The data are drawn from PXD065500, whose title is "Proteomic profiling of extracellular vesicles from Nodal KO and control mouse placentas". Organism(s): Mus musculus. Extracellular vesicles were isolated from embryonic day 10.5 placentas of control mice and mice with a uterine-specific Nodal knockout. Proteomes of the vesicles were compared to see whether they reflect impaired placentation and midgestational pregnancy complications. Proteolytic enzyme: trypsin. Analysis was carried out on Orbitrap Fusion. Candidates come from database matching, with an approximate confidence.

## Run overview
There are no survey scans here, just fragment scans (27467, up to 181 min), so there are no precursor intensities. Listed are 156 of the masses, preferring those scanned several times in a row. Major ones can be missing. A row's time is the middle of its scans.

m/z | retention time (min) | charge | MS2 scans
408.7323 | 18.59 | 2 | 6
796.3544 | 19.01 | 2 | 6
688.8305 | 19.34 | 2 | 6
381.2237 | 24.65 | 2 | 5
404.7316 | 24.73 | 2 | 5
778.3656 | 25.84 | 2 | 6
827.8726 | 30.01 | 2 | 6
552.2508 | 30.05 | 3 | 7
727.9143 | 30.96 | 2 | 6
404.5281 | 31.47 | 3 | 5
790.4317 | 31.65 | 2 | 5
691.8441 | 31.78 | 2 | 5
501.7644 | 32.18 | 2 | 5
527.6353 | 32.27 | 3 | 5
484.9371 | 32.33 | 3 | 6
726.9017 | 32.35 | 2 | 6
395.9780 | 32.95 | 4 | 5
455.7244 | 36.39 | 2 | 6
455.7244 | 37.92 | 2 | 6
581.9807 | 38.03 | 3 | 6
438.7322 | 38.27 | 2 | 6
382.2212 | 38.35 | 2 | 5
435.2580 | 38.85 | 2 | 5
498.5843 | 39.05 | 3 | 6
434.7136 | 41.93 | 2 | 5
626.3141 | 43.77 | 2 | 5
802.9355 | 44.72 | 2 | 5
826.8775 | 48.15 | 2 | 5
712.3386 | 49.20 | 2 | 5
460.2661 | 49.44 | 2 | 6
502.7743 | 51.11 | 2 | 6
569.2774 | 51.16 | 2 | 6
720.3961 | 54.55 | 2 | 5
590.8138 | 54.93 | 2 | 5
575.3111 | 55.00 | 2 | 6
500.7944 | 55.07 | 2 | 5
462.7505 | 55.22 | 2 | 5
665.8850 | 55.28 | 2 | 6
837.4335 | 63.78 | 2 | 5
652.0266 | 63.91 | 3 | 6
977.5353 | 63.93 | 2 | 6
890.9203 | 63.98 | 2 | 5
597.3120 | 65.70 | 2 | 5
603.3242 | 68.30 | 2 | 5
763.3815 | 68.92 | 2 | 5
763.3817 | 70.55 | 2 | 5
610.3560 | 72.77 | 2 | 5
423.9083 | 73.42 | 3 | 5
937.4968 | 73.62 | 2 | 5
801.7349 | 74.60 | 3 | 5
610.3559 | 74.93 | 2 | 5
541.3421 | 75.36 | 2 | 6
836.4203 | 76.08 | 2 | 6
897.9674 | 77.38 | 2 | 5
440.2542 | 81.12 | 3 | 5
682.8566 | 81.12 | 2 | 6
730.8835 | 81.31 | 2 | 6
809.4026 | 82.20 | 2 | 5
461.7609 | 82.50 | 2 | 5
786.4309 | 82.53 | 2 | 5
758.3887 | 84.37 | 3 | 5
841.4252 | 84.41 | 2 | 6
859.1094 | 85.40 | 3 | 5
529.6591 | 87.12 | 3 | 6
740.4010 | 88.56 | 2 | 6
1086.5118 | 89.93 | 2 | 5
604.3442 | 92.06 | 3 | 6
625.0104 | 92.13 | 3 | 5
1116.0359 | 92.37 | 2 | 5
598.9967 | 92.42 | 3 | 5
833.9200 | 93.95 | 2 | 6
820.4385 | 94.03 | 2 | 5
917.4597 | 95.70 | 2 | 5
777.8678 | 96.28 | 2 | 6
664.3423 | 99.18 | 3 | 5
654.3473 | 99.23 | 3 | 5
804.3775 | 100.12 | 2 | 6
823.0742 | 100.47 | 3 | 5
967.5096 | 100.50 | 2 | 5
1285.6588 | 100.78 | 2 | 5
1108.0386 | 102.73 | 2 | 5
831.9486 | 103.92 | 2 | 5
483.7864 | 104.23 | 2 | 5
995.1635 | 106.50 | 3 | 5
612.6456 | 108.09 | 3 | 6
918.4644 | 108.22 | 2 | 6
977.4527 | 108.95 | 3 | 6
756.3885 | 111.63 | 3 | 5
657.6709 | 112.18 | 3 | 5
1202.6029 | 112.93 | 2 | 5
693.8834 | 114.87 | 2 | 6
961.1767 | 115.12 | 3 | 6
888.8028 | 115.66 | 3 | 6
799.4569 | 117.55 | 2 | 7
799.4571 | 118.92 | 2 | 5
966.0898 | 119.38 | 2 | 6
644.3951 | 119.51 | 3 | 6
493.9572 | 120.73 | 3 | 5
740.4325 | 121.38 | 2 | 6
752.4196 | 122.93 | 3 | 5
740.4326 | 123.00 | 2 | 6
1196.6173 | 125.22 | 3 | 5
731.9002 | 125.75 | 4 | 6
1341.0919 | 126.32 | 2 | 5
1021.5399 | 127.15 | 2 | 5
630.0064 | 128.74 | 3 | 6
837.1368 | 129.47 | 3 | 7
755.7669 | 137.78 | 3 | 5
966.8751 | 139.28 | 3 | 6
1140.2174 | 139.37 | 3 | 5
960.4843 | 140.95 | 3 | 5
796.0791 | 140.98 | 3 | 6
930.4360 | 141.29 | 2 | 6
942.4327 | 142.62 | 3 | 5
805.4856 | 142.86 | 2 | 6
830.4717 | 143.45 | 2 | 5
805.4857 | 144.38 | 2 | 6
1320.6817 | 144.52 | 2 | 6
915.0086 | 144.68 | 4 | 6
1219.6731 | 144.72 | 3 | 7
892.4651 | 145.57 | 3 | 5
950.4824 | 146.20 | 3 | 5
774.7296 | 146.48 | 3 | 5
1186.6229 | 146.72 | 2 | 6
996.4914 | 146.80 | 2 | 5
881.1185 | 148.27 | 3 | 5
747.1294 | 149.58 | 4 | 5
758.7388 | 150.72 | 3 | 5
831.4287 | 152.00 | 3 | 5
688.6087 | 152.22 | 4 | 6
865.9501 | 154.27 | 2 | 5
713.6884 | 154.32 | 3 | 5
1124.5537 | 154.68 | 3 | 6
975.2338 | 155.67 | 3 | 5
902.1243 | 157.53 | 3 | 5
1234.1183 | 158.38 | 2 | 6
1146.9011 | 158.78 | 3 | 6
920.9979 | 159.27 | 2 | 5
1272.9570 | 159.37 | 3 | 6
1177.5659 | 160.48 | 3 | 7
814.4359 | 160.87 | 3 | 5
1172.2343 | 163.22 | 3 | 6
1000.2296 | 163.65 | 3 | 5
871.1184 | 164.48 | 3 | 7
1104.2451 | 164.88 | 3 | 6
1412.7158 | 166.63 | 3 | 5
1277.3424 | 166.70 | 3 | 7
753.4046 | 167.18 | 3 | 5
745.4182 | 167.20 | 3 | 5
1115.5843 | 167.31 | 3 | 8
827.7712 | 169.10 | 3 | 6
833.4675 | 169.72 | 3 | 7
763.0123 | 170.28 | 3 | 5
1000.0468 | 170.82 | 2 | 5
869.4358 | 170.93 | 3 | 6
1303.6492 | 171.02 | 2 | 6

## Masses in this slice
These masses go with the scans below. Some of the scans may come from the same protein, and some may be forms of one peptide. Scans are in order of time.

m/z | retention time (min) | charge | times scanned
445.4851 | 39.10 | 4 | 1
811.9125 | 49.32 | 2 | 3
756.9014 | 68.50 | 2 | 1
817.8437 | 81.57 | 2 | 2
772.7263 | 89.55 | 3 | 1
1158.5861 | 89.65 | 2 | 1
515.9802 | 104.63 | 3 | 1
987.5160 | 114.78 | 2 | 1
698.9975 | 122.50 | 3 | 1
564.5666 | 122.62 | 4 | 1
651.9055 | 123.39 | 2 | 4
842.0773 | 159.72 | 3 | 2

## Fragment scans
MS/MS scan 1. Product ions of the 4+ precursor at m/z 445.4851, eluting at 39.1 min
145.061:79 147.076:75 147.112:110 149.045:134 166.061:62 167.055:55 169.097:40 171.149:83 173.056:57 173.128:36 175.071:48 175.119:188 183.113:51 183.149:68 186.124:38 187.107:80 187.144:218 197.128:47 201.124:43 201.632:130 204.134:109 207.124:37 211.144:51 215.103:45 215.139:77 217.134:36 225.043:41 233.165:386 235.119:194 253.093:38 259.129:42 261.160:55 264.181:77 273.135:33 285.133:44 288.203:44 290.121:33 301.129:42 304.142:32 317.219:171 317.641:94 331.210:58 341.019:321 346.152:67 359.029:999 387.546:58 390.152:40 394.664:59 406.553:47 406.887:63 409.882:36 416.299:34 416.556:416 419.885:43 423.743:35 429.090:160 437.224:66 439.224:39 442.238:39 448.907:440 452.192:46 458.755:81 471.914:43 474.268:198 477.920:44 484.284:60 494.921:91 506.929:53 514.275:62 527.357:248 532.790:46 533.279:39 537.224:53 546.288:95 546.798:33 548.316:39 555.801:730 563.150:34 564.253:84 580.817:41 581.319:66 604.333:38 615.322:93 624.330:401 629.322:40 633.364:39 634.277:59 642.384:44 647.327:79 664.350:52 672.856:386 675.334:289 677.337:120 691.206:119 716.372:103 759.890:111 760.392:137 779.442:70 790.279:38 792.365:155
Proposed peptide: FLSSPHYTTLTEARR, very strong
Source protein: Alpha-mannosidase 2 (Man2a1, P27046)
Marked peaks: y1 (175.119) | y3^2+ (201.632) | a2 (233.165) | b2 (261.160) | y10^3+ (416.556) | y7^2+ (423.743) | y11^3+ (448.907) | y8^2+ (474.268) | y12^3+ (477.920) | y13^3+ (506.929) | y9-H2O^2+ (546.798) | y9^2+ (555.801) | y5-NH3 (615.322) | y10^2+ (624.330) | y11-NH3^2+ (664.350) | y11^2+ (672.856) | y12^2+ (716.372) | y13^2+ (759.890) | y13^2+ M+1 (760.392)

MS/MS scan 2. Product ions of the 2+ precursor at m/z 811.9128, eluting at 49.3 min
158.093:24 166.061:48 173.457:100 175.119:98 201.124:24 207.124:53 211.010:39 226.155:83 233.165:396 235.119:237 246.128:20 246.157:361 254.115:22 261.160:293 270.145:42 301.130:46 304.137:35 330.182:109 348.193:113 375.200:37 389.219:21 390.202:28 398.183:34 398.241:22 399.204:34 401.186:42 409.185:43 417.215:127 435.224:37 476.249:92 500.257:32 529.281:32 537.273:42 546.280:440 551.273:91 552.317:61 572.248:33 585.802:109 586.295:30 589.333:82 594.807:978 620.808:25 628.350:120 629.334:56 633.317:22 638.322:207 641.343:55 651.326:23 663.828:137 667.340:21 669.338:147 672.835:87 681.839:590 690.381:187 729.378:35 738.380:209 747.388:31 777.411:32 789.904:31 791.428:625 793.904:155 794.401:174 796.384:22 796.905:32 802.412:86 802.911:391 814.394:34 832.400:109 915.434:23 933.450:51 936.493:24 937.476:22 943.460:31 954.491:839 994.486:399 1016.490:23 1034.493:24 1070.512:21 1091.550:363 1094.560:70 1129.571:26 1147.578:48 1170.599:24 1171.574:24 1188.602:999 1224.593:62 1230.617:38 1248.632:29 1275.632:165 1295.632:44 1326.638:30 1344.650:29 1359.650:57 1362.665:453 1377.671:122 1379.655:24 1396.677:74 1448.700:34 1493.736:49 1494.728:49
Against scan 1, this peptide measures about 156.10 Da lighter. Recurring here: that scan's b2 and y1. Moved by the same mass, divided by the ion's charge: scan 1's y10^2+ to 546.280 (y9^2+ here), y11^2+ to 594.807 (y10^2+ here), y12^2+ to 638.322 (y11^2+ here), y13^2+ to 681.839 (y12^2+ here).
Proposed peptide: FLSSPHYTTLTEAR, very strong
Source protein: Alpha-mannosidase 2 (Man2a1, P27046)
Marked peaks: y1-NH3 (158.093) | y1 (175.119) | int LS (201.124) | int PH-CO (207.124) | a2 (233.165) | int PH (235.119) | y2 (246.157) | b2 (261.160) | int HY (301.130) | b3-H2O (330.182) | b3 (348.193) | y3 (375.200) | int PHY (398.183) | int SSPH (409.185) | b4-H2O (417.215) | b4 (435.224) | y4 (476.249) | y9-H2O^2+ (537.273) | y9^2+ (546.280) | y10-H2O^2+ (585.802) | y10-NH3^2+ (586.295) | y5 (589.333) | y10^2+ (594.807) | y11^2+ (638.322) | a6 (641.343) | b6-H2O (651.326) | b6 (669.338) | y12-H2O^2+ (672.835) | y12^2+ (681.839) | y6 (690.381) | y13-H2O^2+ (729.378) | y13^2+ (738.380) | y7 (791.428) | precursor-H2O^2+ (802.911) | b7-H2O (814.394) | b7 (832.400) | b8-H2O (915.434) | b8 (933.450) | y8 (954.491) | b9-H2O (1016.490) | b9 (1034.493) | y9 (1091.550) | b10-H2O (1129.571) | b10 (1147.578) | y10-H2O (1170.599) | y10-NH3 (1171.574) | y10 (1188.602) | b11-H2O (1230.617) | b11 (1248.632) | y11 (1275.632) | y12-H2O (1344.650) | b12-H2O (1359.650) | y12 (1362.665) | b12 (1377.671) | b13 (1448.700)

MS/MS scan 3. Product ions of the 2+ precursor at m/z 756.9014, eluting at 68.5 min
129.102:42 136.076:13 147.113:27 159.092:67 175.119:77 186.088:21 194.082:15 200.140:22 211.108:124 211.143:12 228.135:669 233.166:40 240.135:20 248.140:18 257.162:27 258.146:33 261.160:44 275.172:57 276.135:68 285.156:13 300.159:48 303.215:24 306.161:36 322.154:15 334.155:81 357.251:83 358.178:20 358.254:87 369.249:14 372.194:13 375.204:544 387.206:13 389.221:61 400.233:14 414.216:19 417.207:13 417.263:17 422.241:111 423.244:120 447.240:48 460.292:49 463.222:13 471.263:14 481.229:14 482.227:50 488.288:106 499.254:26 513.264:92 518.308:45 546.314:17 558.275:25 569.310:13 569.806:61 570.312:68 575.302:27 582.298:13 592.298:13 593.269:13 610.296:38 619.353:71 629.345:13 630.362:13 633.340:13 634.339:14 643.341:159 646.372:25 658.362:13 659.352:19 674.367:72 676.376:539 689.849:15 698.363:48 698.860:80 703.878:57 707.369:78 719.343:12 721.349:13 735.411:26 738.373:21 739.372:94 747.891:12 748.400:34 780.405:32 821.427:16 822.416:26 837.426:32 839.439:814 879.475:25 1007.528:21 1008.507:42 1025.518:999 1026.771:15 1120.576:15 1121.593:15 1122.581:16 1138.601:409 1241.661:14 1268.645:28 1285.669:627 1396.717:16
Proposed peptide: VQFLWYGTTNKR, very strong
Source protein: Alpha-mannosidase 2 (Man2a1, P27046)
Marked peaks: immonium Y (136.076) | immonium W (159.092) | y1 (175.119) | a2 (200.140) | b2-NH3 (211.108) | b2 (228.135) | int FL-CO (233.166) | int QF-CO (248.140) | int FL (261.160) | int QF (276.135) | y2 (303.215) | b3-NH3 (358.178) | b3 (375.204) | int QFL (389.221) | y3-NH3 (400.233) | y3 (417.263) | int FLW (447.240) | a4 (460.292) | b4-NH3 (471.263) | b4 (488.288) | y8^2+ (513.264) | y4 (518.308) | y9^2+ (569.806) | y9^2+ M+1 (570.312) | int QFLW (575.302) | int FLWY (610.296) | y5 (619.353) | y10-H2O^2+ (634.339) | y10^2+ (643.341) | a5 (646.372) | y6-H2O (658.362) | y6-NH3 (659.352) | b5 (674.367) | y6 (676.376) | y11-H2O^2+ (698.363) | y11-NH3^2+ (698.860) | y11^2+ (707.369) | precursor-H2O^2+ (747.891) | y7-H2O (821.427) | y7-NH3 (822.416) | b6 (837.426) | y7 (839.439) | y8 (1025.518) | y9 (1138.601) | y10-NH3 (1268.645) | y10 (1285.669) | y11-NH3 (1396.717)

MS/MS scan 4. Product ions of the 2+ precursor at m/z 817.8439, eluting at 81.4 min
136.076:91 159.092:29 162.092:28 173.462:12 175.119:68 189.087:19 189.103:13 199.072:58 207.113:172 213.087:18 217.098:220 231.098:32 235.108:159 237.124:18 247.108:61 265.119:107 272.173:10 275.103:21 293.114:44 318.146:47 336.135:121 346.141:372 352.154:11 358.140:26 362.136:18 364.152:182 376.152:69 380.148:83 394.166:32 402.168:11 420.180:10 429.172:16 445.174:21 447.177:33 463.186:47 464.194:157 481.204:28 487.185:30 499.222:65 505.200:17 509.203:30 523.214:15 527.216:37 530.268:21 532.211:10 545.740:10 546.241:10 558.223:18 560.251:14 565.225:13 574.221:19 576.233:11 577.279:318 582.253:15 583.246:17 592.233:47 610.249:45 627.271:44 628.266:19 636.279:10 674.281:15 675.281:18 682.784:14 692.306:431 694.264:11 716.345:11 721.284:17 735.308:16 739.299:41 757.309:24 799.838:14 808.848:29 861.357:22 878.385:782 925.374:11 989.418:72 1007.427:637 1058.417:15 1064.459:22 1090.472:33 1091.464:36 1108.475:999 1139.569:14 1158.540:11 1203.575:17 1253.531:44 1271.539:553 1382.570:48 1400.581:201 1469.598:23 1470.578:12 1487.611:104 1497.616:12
Proposed peptide: FSEYTEWDLQC[+58.0055]R, strong
Source protein: Alpha-mannosidase 2 (Man2a1, P27046)
Marked peaks: immonium Y (136.076) | immonium W (159.092) | y1 (175.119) | a2 (207.113) | int TE-H2O (213.087) | b2-H2O (217.098) | int TE (231.098) | b2 (235.108) | int YT-CO (237.124) | int YT-H2O (247.108) | int YT (265.119) | int EY-H2O (275.103) | int EY (293.114) | y2 (336.135) | b3-H2O (346.141) | int SEY-H2O (362.136) | b3 (364.152) | int EYT-H2O (376.152) | int SEY (380.148) | int EYT (394.166) | y3 (464.194) | a4 (499.222) | b4-H2O (509.203) | int EYTE (523.214) | b4 (527.216) | int TEWD (532.211) | y8-H2O^2+ (545.740) | y8-H2O^2+ M+1 (546.241) | y4-NH3 (560.251) | y4 (577.279) | b5-H2O (610.249) | y9-H2O^2+ (627.271) | b5 (628.266) | y9^2+ (636.279) | y5-NH3 (675.281) | y5 (692.306) | y11-H2O^2+ (735.308) | b6-H2O (739.299) | b6 (757.309) | precursor-H2O^2+ (808.848) | y6-NH3 (861.357) | y6 (878.385) | b7-H2O (925.374) | y7-H2O (989.418) | y7 (1007.427) | b8 (1058.417) | y8-H2O (1090.472) | y8-H2O M+1 (1091.464) | y8 (1108.475) | y9-H2O (1253.531) | y9 (1271.539) | y10-H2O (1382.570) | y10 (1400.581) | y11-H2O (1469.598) | y11-NH3 (1470.578) | y11 (1487.611)

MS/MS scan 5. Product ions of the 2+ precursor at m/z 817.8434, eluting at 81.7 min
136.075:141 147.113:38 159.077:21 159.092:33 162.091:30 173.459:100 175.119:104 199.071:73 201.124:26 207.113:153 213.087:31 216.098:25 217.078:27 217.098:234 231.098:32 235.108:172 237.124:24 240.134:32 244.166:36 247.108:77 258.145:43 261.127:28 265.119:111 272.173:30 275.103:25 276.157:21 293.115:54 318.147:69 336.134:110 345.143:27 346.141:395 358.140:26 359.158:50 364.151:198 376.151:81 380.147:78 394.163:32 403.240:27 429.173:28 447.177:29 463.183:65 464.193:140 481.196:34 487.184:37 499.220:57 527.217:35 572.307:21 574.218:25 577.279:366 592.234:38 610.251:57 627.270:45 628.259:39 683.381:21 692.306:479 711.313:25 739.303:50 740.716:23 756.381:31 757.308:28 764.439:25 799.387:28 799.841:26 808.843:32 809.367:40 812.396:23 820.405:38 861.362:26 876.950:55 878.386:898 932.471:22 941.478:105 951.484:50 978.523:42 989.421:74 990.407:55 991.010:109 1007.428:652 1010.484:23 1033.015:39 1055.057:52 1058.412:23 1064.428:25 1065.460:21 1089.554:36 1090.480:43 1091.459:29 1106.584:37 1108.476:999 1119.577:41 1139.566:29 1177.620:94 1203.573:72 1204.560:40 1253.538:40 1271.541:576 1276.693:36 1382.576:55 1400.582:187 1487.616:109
Same precursor as scan 4 and at about the same time. The peaks in common include scan 4's y4, y5, y6, y7, y8, y9, y10 and y11.
Proposed peptide: FSEYTEWDLQC[+58.0055]R, strong
Source protein: Alpha-mannosidase 2 (Man2a1, P27046)
Marked peaks: immonium Y (136.075) | immonium W (159.092) | y1 (175.119) | int SE-H2O (199.071) | a2 (207.113) | int TE-H2O (213.087) | int SE (217.078) | b2-H2O (217.098) | int TE (231.098) | b2 (235.108) | int YT-CO (237.124) | int YT-H2O (247.108) | int YT (265.119) | int EY-H2O (275.103) | int EY (293.115) | y2 (336.134) | b3-H2O (346.141) | b3 (364.151) | int EYT-H2O (376.151) | int SEY (380.147) | int EYT (394.163) | y3 (464.193) | int SEYT (481.196) | a4 (499.220) | b4 (527.217) | y4 (577.279) | b5-H2O (610.251) | y9-H2O^2+ (627.270) | b5 (628.259) | y5 (692.306) | b6 (757.308) | precursor-H2O^2+ (808.843) | y6-NH3 (861.362) | y6 (878.386) | y7-H2O (989.421) | y7-NH3 (990.407) | y7 (1007.428) | b8 (1058.412) | y8-NH3 (1091.459) | y8 (1108.476) | y9-H2O (1253.538) | y9 (1271.541) | y10-H2O (1382.576) | y10 (1400.582) | y11 (1487.616)

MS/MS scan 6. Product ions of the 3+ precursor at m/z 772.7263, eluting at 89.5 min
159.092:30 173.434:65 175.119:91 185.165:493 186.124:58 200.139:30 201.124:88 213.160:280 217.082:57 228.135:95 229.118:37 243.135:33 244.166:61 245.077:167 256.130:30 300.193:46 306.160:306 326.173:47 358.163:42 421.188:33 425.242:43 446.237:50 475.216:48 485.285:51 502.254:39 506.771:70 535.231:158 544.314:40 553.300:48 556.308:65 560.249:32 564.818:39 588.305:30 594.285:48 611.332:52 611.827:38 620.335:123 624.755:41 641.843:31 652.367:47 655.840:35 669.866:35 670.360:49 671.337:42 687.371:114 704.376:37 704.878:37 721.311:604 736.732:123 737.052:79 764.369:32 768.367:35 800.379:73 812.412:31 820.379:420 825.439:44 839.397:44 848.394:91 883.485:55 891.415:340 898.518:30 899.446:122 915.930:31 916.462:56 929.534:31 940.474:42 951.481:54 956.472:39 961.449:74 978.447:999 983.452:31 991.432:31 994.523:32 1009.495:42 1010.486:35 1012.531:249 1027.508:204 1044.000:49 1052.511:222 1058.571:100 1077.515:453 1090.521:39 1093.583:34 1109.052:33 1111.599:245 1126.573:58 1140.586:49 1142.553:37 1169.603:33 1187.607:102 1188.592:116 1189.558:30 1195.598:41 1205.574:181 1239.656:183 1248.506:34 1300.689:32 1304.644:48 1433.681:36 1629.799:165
Proposed peptide: VLSDSGKPVEVQVSAVWNDMR, very strong
Source protein: Alpha-mannosidase 2 (Man2a1, P27046)
Marked peaks: immonium W (159.092) | y1 (175.119) | a2 (185.165) | int GK (186.124) | int VQ-CO (200.139) | int LS (201.124) | b2 (213.160) | int VQ (228.135) | int VE (229.118) | b3 (300.193) | y2 (306.160) | int PVE (326.173) | y3 (421.188) | int PVEV (425.242) | b5 (502.254) | b10^2+ (506.771) | y4 (535.231) | int PVEVQ (553.300) | b11^2+ (556.308) | y10-H2O^2+ (594.285) | b12-H2O^2+ (611.332) | b12-NH3^2+ (611.827) | b12^2+ (620.335) | int PVEVQV (652.367) | b13^2+ (669.866) | b13^2+ M+1 (670.360) | b7 (687.371) | b14-H2O^2+ (704.376) | b14-NH3^2+ (704.878) | y5 (721.311) | y6 (820.379) | b9 (883.485) | y7 (891.415) | y16-NH3^2+ (899.446) | y17^2+ (951.481) | y8 (978.447) | b10-H2O (994.523) | b10 (1012.531) | y19-NH3^2+ (1044.000) | y19^2+ (1052.511) | y9 (1077.515) | b11-H2O (1093.583) | y20^2+ (1109.052) | b11 (1111.599) | y10 (1205.574) | b12 (1239.656) | y11 (1304.644) | y12 (1433.681) | y14 (1629.799)

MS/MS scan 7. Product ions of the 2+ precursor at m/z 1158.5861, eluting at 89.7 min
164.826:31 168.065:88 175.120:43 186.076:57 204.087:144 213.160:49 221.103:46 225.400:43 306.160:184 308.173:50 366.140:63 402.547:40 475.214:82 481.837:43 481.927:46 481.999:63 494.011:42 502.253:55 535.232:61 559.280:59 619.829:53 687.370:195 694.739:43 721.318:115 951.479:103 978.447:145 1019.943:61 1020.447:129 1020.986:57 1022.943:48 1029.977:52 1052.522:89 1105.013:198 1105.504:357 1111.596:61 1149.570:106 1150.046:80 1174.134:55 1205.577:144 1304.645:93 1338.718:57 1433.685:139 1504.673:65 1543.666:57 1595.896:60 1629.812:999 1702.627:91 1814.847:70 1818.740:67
Same neutral mass as scan 6, in a different charge state and at about the same time. Shared peaks include scan 6's y5, y8, y10, y11, y12, y14, y17^2+ and y19^2+.
Proposed peptide: VLSDSGKPVEVQVSAVWNDMR, very strong
Source protein: Alpha-mannosidase 2 (Man2a1, P27046)
Marked peaks: y1 (175.120) | b2 (213.160) | y2 (306.160) | b5 (502.253) | y4 (535.232) | b6 (559.280) | b7 (687.370) | y5 (721.318) | y17^2+ (951.479) | y8 (978.447) | y19^2+ (1052.522) | b11 (1111.596) | precursor-H2O^2+ (1149.570) | y10 (1205.577) | y11 (1304.645) | b13 (1338.718) | y12 (1433.685) | y14 (1629.812)

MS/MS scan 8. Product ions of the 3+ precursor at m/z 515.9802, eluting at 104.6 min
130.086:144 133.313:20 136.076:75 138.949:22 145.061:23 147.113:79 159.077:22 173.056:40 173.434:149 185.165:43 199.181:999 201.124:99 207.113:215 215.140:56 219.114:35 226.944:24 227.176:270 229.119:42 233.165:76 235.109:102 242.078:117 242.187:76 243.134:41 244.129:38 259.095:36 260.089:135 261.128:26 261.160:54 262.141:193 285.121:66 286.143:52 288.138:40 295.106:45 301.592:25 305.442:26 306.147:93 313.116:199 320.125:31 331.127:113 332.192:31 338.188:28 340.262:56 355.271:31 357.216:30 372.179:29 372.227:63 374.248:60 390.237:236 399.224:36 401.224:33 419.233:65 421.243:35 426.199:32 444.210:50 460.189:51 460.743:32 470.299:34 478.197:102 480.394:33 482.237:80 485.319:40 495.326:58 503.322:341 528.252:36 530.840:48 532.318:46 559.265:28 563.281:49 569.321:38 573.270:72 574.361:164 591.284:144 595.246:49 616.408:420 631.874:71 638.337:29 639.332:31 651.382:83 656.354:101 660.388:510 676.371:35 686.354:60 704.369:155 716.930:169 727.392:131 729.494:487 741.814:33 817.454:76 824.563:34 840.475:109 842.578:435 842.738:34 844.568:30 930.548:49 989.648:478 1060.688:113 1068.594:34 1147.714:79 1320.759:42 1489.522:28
Proposed peptide: IIGDSAFLLILKDK, very strong
Source protein: Alpha-mannosidase 2 (Man2a1, P27046)
Marked peaks: y1-NH3 (130.086) | int GD-CO (145.061) | y1 (147.113) | int SA (159.077) | int GD (173.056) | a2 (199.181) | int AF (219.114) | b2 (227.176) | int FL-CO (233.165) | int GDS-H2O (242.078) | int LK (242.187) | y2-H2O (244.129) | int GDS (260.089) | int FL (261.160) | y2 (262.141) | int IGD (286.143) | int SAF-H2O (288.138) | int SAF (306.147) | int GDSA (331.127) | int LLI (340.262) | int ILK (355.271) | int LKD (357.216) | y3-H2O (372.227) | int FLL (374.248) | y3 (390.237) | b4 (399.224) | int SAFL (419.233) | int ILKD (470.299) | y4-H2O (485.319) | y8^2+ (495.326) | y4 (503.322) | y9^2+ (530.840) | y10^2+ (574.361) | y5 (616.408) | y11^2+ (631.874) | y12-H2O^2+ (651.382) | y12^2+ (660.388) | a7 (676.371) | b7-H2O (686.354) | b7 (704.369) | y13^2+ (716.930) | y6 (729.494) | b8 (817.454) | y7-H2O (824.563) | y7 (842.578) | b9 (930.548) | y8 (989.648) | y9 (1060.688) | y10 (1147.714)

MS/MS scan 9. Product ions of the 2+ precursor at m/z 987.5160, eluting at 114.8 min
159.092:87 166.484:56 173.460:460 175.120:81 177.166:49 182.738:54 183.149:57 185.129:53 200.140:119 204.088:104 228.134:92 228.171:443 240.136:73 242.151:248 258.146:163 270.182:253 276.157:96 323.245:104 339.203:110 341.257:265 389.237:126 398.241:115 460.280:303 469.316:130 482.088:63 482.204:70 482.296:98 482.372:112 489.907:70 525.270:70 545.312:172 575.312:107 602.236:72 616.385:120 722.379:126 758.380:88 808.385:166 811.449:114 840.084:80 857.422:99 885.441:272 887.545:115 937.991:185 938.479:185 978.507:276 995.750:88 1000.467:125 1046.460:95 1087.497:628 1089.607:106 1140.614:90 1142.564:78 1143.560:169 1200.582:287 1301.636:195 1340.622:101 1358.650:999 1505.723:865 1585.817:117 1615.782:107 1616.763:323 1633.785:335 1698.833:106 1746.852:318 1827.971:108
Proposed peptide: VKIQFGTLSDYFDALEK, very strong
Source protein: Alpha-mannosidase 2 (Man2a1, P27046)
Marked peaks: int AL (185.129) | b2 (228.171) | int IQ (242.151) | y2-H2O (258.146) | y2 (276.157) | b3-H2O (323.245) | b3 (341.257) | y3 (389.237) | y4 (460.280) | b4 (469.316) | b10^2+ (545.312) | y5 (575.312) | b5 (616.385) | y6 (722.379) | y14-H2O^2+ (808.385) | y7 (885.441) | b8 (887.545) | y16^2+ (937.991) | y16^2+ M+1 (938.479) | precursor-H2O^2+ (978.507) | y8 (1000.467) | y9 (1087.497) | b10 (1089.607) | y10 (1200.582) | y11 (1301.636) | y12-H2O (1340.622) | y12 (1358.650) | y13 (1505.723) | b14 (1585.817) | y14-H2O (1615.782) | y14-NH3 (1616.763) | y14 (1633.785) | y15 (1746.852)

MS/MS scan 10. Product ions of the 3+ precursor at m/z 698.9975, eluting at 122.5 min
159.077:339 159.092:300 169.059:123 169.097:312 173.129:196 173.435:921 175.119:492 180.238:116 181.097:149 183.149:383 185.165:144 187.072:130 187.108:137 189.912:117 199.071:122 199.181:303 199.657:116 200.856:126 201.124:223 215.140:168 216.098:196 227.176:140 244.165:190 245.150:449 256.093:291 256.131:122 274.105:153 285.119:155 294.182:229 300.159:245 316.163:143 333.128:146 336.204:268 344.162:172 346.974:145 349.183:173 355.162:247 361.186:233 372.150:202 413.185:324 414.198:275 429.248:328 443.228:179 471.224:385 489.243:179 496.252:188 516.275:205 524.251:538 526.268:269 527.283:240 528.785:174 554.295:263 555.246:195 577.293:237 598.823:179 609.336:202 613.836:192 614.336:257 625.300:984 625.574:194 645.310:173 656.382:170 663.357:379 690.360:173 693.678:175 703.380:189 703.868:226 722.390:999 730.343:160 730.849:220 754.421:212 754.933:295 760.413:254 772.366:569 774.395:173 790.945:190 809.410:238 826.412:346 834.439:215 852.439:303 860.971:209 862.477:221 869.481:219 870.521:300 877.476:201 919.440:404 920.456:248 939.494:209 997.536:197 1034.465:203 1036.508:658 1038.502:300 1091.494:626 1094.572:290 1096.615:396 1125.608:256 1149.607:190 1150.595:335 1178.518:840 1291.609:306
Proposed peptide: SSQSVFPALSGDFFTYADR, very strong
Source protein: Alpha-mannosidase 2 (Man2a1, P27046)
Marked peaks: y1 (175.119) | y3^2+ (181.097) | b3-H2O (285.119) | int FPA (316.163) | y3-NH3 (344.162) | y3 (361.186) | b4-H2O (372.150) | int FPAL (429.248) | b5-H2O (471.224) | b5 (489.243) | y4 (524.251) | y5 (625.300) | y13^2+ (730.343) | y13^2+ M+1 (730.849) | y6 (772.366) | y7 (919.440) | y7 M+1 (920.456) | y8 (1034.465) | y9 (1091.494) | y10 (1178.518) | y11 (1291.609)
Apparently also in the isolation window: DASVAEAWLLGQEPYLSSR, 3+, precursor 698.02. Ions: b2 (187.072) | b3 (274.105) | y3 (349.183) | y6 (722.390) | y9 (1036.508) | y10 (1149.607)

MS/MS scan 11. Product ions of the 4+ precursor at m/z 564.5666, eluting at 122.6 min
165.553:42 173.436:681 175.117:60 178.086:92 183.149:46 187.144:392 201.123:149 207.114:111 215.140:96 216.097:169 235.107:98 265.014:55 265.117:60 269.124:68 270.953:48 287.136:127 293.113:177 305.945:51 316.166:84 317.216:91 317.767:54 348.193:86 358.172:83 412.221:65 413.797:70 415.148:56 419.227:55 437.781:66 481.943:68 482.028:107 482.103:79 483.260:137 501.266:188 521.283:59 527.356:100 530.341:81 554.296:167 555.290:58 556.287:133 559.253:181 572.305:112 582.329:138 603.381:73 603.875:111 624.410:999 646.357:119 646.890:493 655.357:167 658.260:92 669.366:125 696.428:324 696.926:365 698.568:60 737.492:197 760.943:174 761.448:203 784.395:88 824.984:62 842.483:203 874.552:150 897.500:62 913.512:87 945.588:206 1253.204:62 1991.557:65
Proposed peptide: TISQAAYEVSFLAHIPPLGLK, very strong
Source protein: Alpha-mannosidase 2 (Man2a1, P27046)
Marked peaks: a2 (187.144) | int IS (201.123) | int AY-CO (207.114) | b2 (215.140) | int SQ (216.097) | int AY (235.107) | int YE-CO (265.117) | int SQA-H2O (269.124) | int SQA (287.136) | int YE (293.113) | y3 (317.216) | int SFL (348.193) | int SQAA (358.172) | b4-H2O (412.221) | int SFLA (419.227) | y8^2+ (437.781) | b5-H2O (483.260) | b5 (501.266) | y5 (527.356) | b6-H2O (554.296) | b6-H2O M+1 (555.290) | b6 (572.305) | y11^2+ (603.381) | y6 (624.410) | y12^2+ (646.890) | y13^2+ (696.428) | y13^2+ M+1 (696.926) | y7 (737.492) | y14^2+ (760.943) | y14^2+ M+1 (761.448) | y15^2+ (842.483) | y8 (874.552) | y9 (945.588)

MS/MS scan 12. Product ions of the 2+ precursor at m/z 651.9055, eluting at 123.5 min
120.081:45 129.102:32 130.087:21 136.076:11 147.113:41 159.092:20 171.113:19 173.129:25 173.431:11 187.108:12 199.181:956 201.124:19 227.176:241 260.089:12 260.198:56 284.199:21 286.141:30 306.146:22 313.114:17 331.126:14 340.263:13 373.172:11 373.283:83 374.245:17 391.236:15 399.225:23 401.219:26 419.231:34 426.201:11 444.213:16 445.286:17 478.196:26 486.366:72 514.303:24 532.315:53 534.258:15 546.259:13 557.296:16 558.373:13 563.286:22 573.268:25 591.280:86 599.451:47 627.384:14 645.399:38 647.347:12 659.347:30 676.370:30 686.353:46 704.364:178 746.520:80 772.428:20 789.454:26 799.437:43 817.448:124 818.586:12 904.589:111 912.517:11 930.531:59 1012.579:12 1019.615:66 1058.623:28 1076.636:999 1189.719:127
Relative to scan 8, this peptide measures about 243.12 Da lighter. Recurring here: scan 8's b2, b4, b7, b8, b9 and y1. Moved by the same mass: that scan's y4 to 260.198 (y2 here), y5 to 373.283 (y3 here), y6 to 486.366 (y4 here), y7 to 599.451 (y5 here), y8 to 746.520 (y6 here).
Proposed peptide: IIGDSAFLLILK, very strong
Source protein: Alpha-mannosidase 2 (Man2a1, P27046)
Marked peaks: immonium F (120.081) | y1-H2O (129.102) | y1-NH3 (130.087) | y1 (147.113) | int IG (171.113) | a2 (199.181) | b2 (227.176) | int GDS (260.089) | y2 (260.198) | b3 (284.199) | int IGD (286.141) | int SAF (306.146) | int GDSA (331.126) | int LLI (340.263) | int IGDS (373.172) | y3 (373.283) | int FLL (374.245) | b4 (399.225) | int SAFL (419.231) | int AFLL (445.286) | y4 (486.366) | b6 (557.296) | y5 (599.451) | a7 (676.370) | b7-H2O (686.353) | b7 (704.364) | y6 (746.520) | a8 (789.454) | b8-H2O (799.437) | b8 (817.448) | y8 (904.589) | b9-H2O (912.517) | b9 (930.531) | y9 (1019.615) | y10-H2O (1058.623) | y10 (1076.636) | y11 (1189.719)

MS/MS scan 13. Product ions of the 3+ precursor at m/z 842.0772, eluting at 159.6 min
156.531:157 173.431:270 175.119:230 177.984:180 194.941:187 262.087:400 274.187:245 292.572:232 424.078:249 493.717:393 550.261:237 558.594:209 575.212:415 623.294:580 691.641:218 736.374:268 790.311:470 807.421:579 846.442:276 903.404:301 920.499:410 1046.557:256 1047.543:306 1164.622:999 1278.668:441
Proposed peptide: NM(+15.99)VDAGDAITIENPFLAIWFDR, strong
Source protein: Alpha-mannosidase 2 (Man2a1, P27046)
Marked peaks: y1 (175.119) | b2 (262.087) | y4 (623.294) | y5 (736.374) | b8 (790.311) | y6 (807.421) | b9 (903.404) | y7 (920.499) | y9 (1164.622) | y10 (1278.668)

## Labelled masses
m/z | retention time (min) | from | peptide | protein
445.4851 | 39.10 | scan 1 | FLSSPHYTTLTEARR | Man2a1
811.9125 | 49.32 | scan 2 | FLSSPHYTTLTEAR | Man2a1
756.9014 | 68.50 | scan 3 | VQFLWYGTTNKR | Man2a1
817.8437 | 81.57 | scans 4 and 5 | FSEYTEWDLQC[+58.0055]R | Man2a1
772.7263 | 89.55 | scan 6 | VLSDSGKPVEVQVSAVWNDMR | Man2a1
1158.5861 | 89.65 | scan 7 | VLSDSGKPVEVQVSAVWNDMR | Man2a1
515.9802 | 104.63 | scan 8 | IIGDSAFLLILKDK | Man2a1
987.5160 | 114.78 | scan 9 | VKIQFGTLSDYFDALEK | Man2a1
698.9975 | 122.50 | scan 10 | SSQSVFPALSGDFFTYADR | Man2a1
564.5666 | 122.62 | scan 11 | TISQAAYEVSFLAHIPPLGLK | Man2a1
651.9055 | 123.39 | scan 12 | IIGDSAFLLILK | Man2a1
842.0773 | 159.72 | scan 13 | NM(+15.99)VDAGDAITIENPFLAIWFDR | Man2a1

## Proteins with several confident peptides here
- Scans 1, 2, 3, 4, 5, 6, 7, 8, 9, 10, 11, 12 and 13: 11 peptides of Alpha-mannosidase 2 (Man2a1, P27046). These scans cover residues 428-439, 456-472, 480-498, 546-560, 597-610, 675-716, 751-772 and 792-803 of its 1150 residues.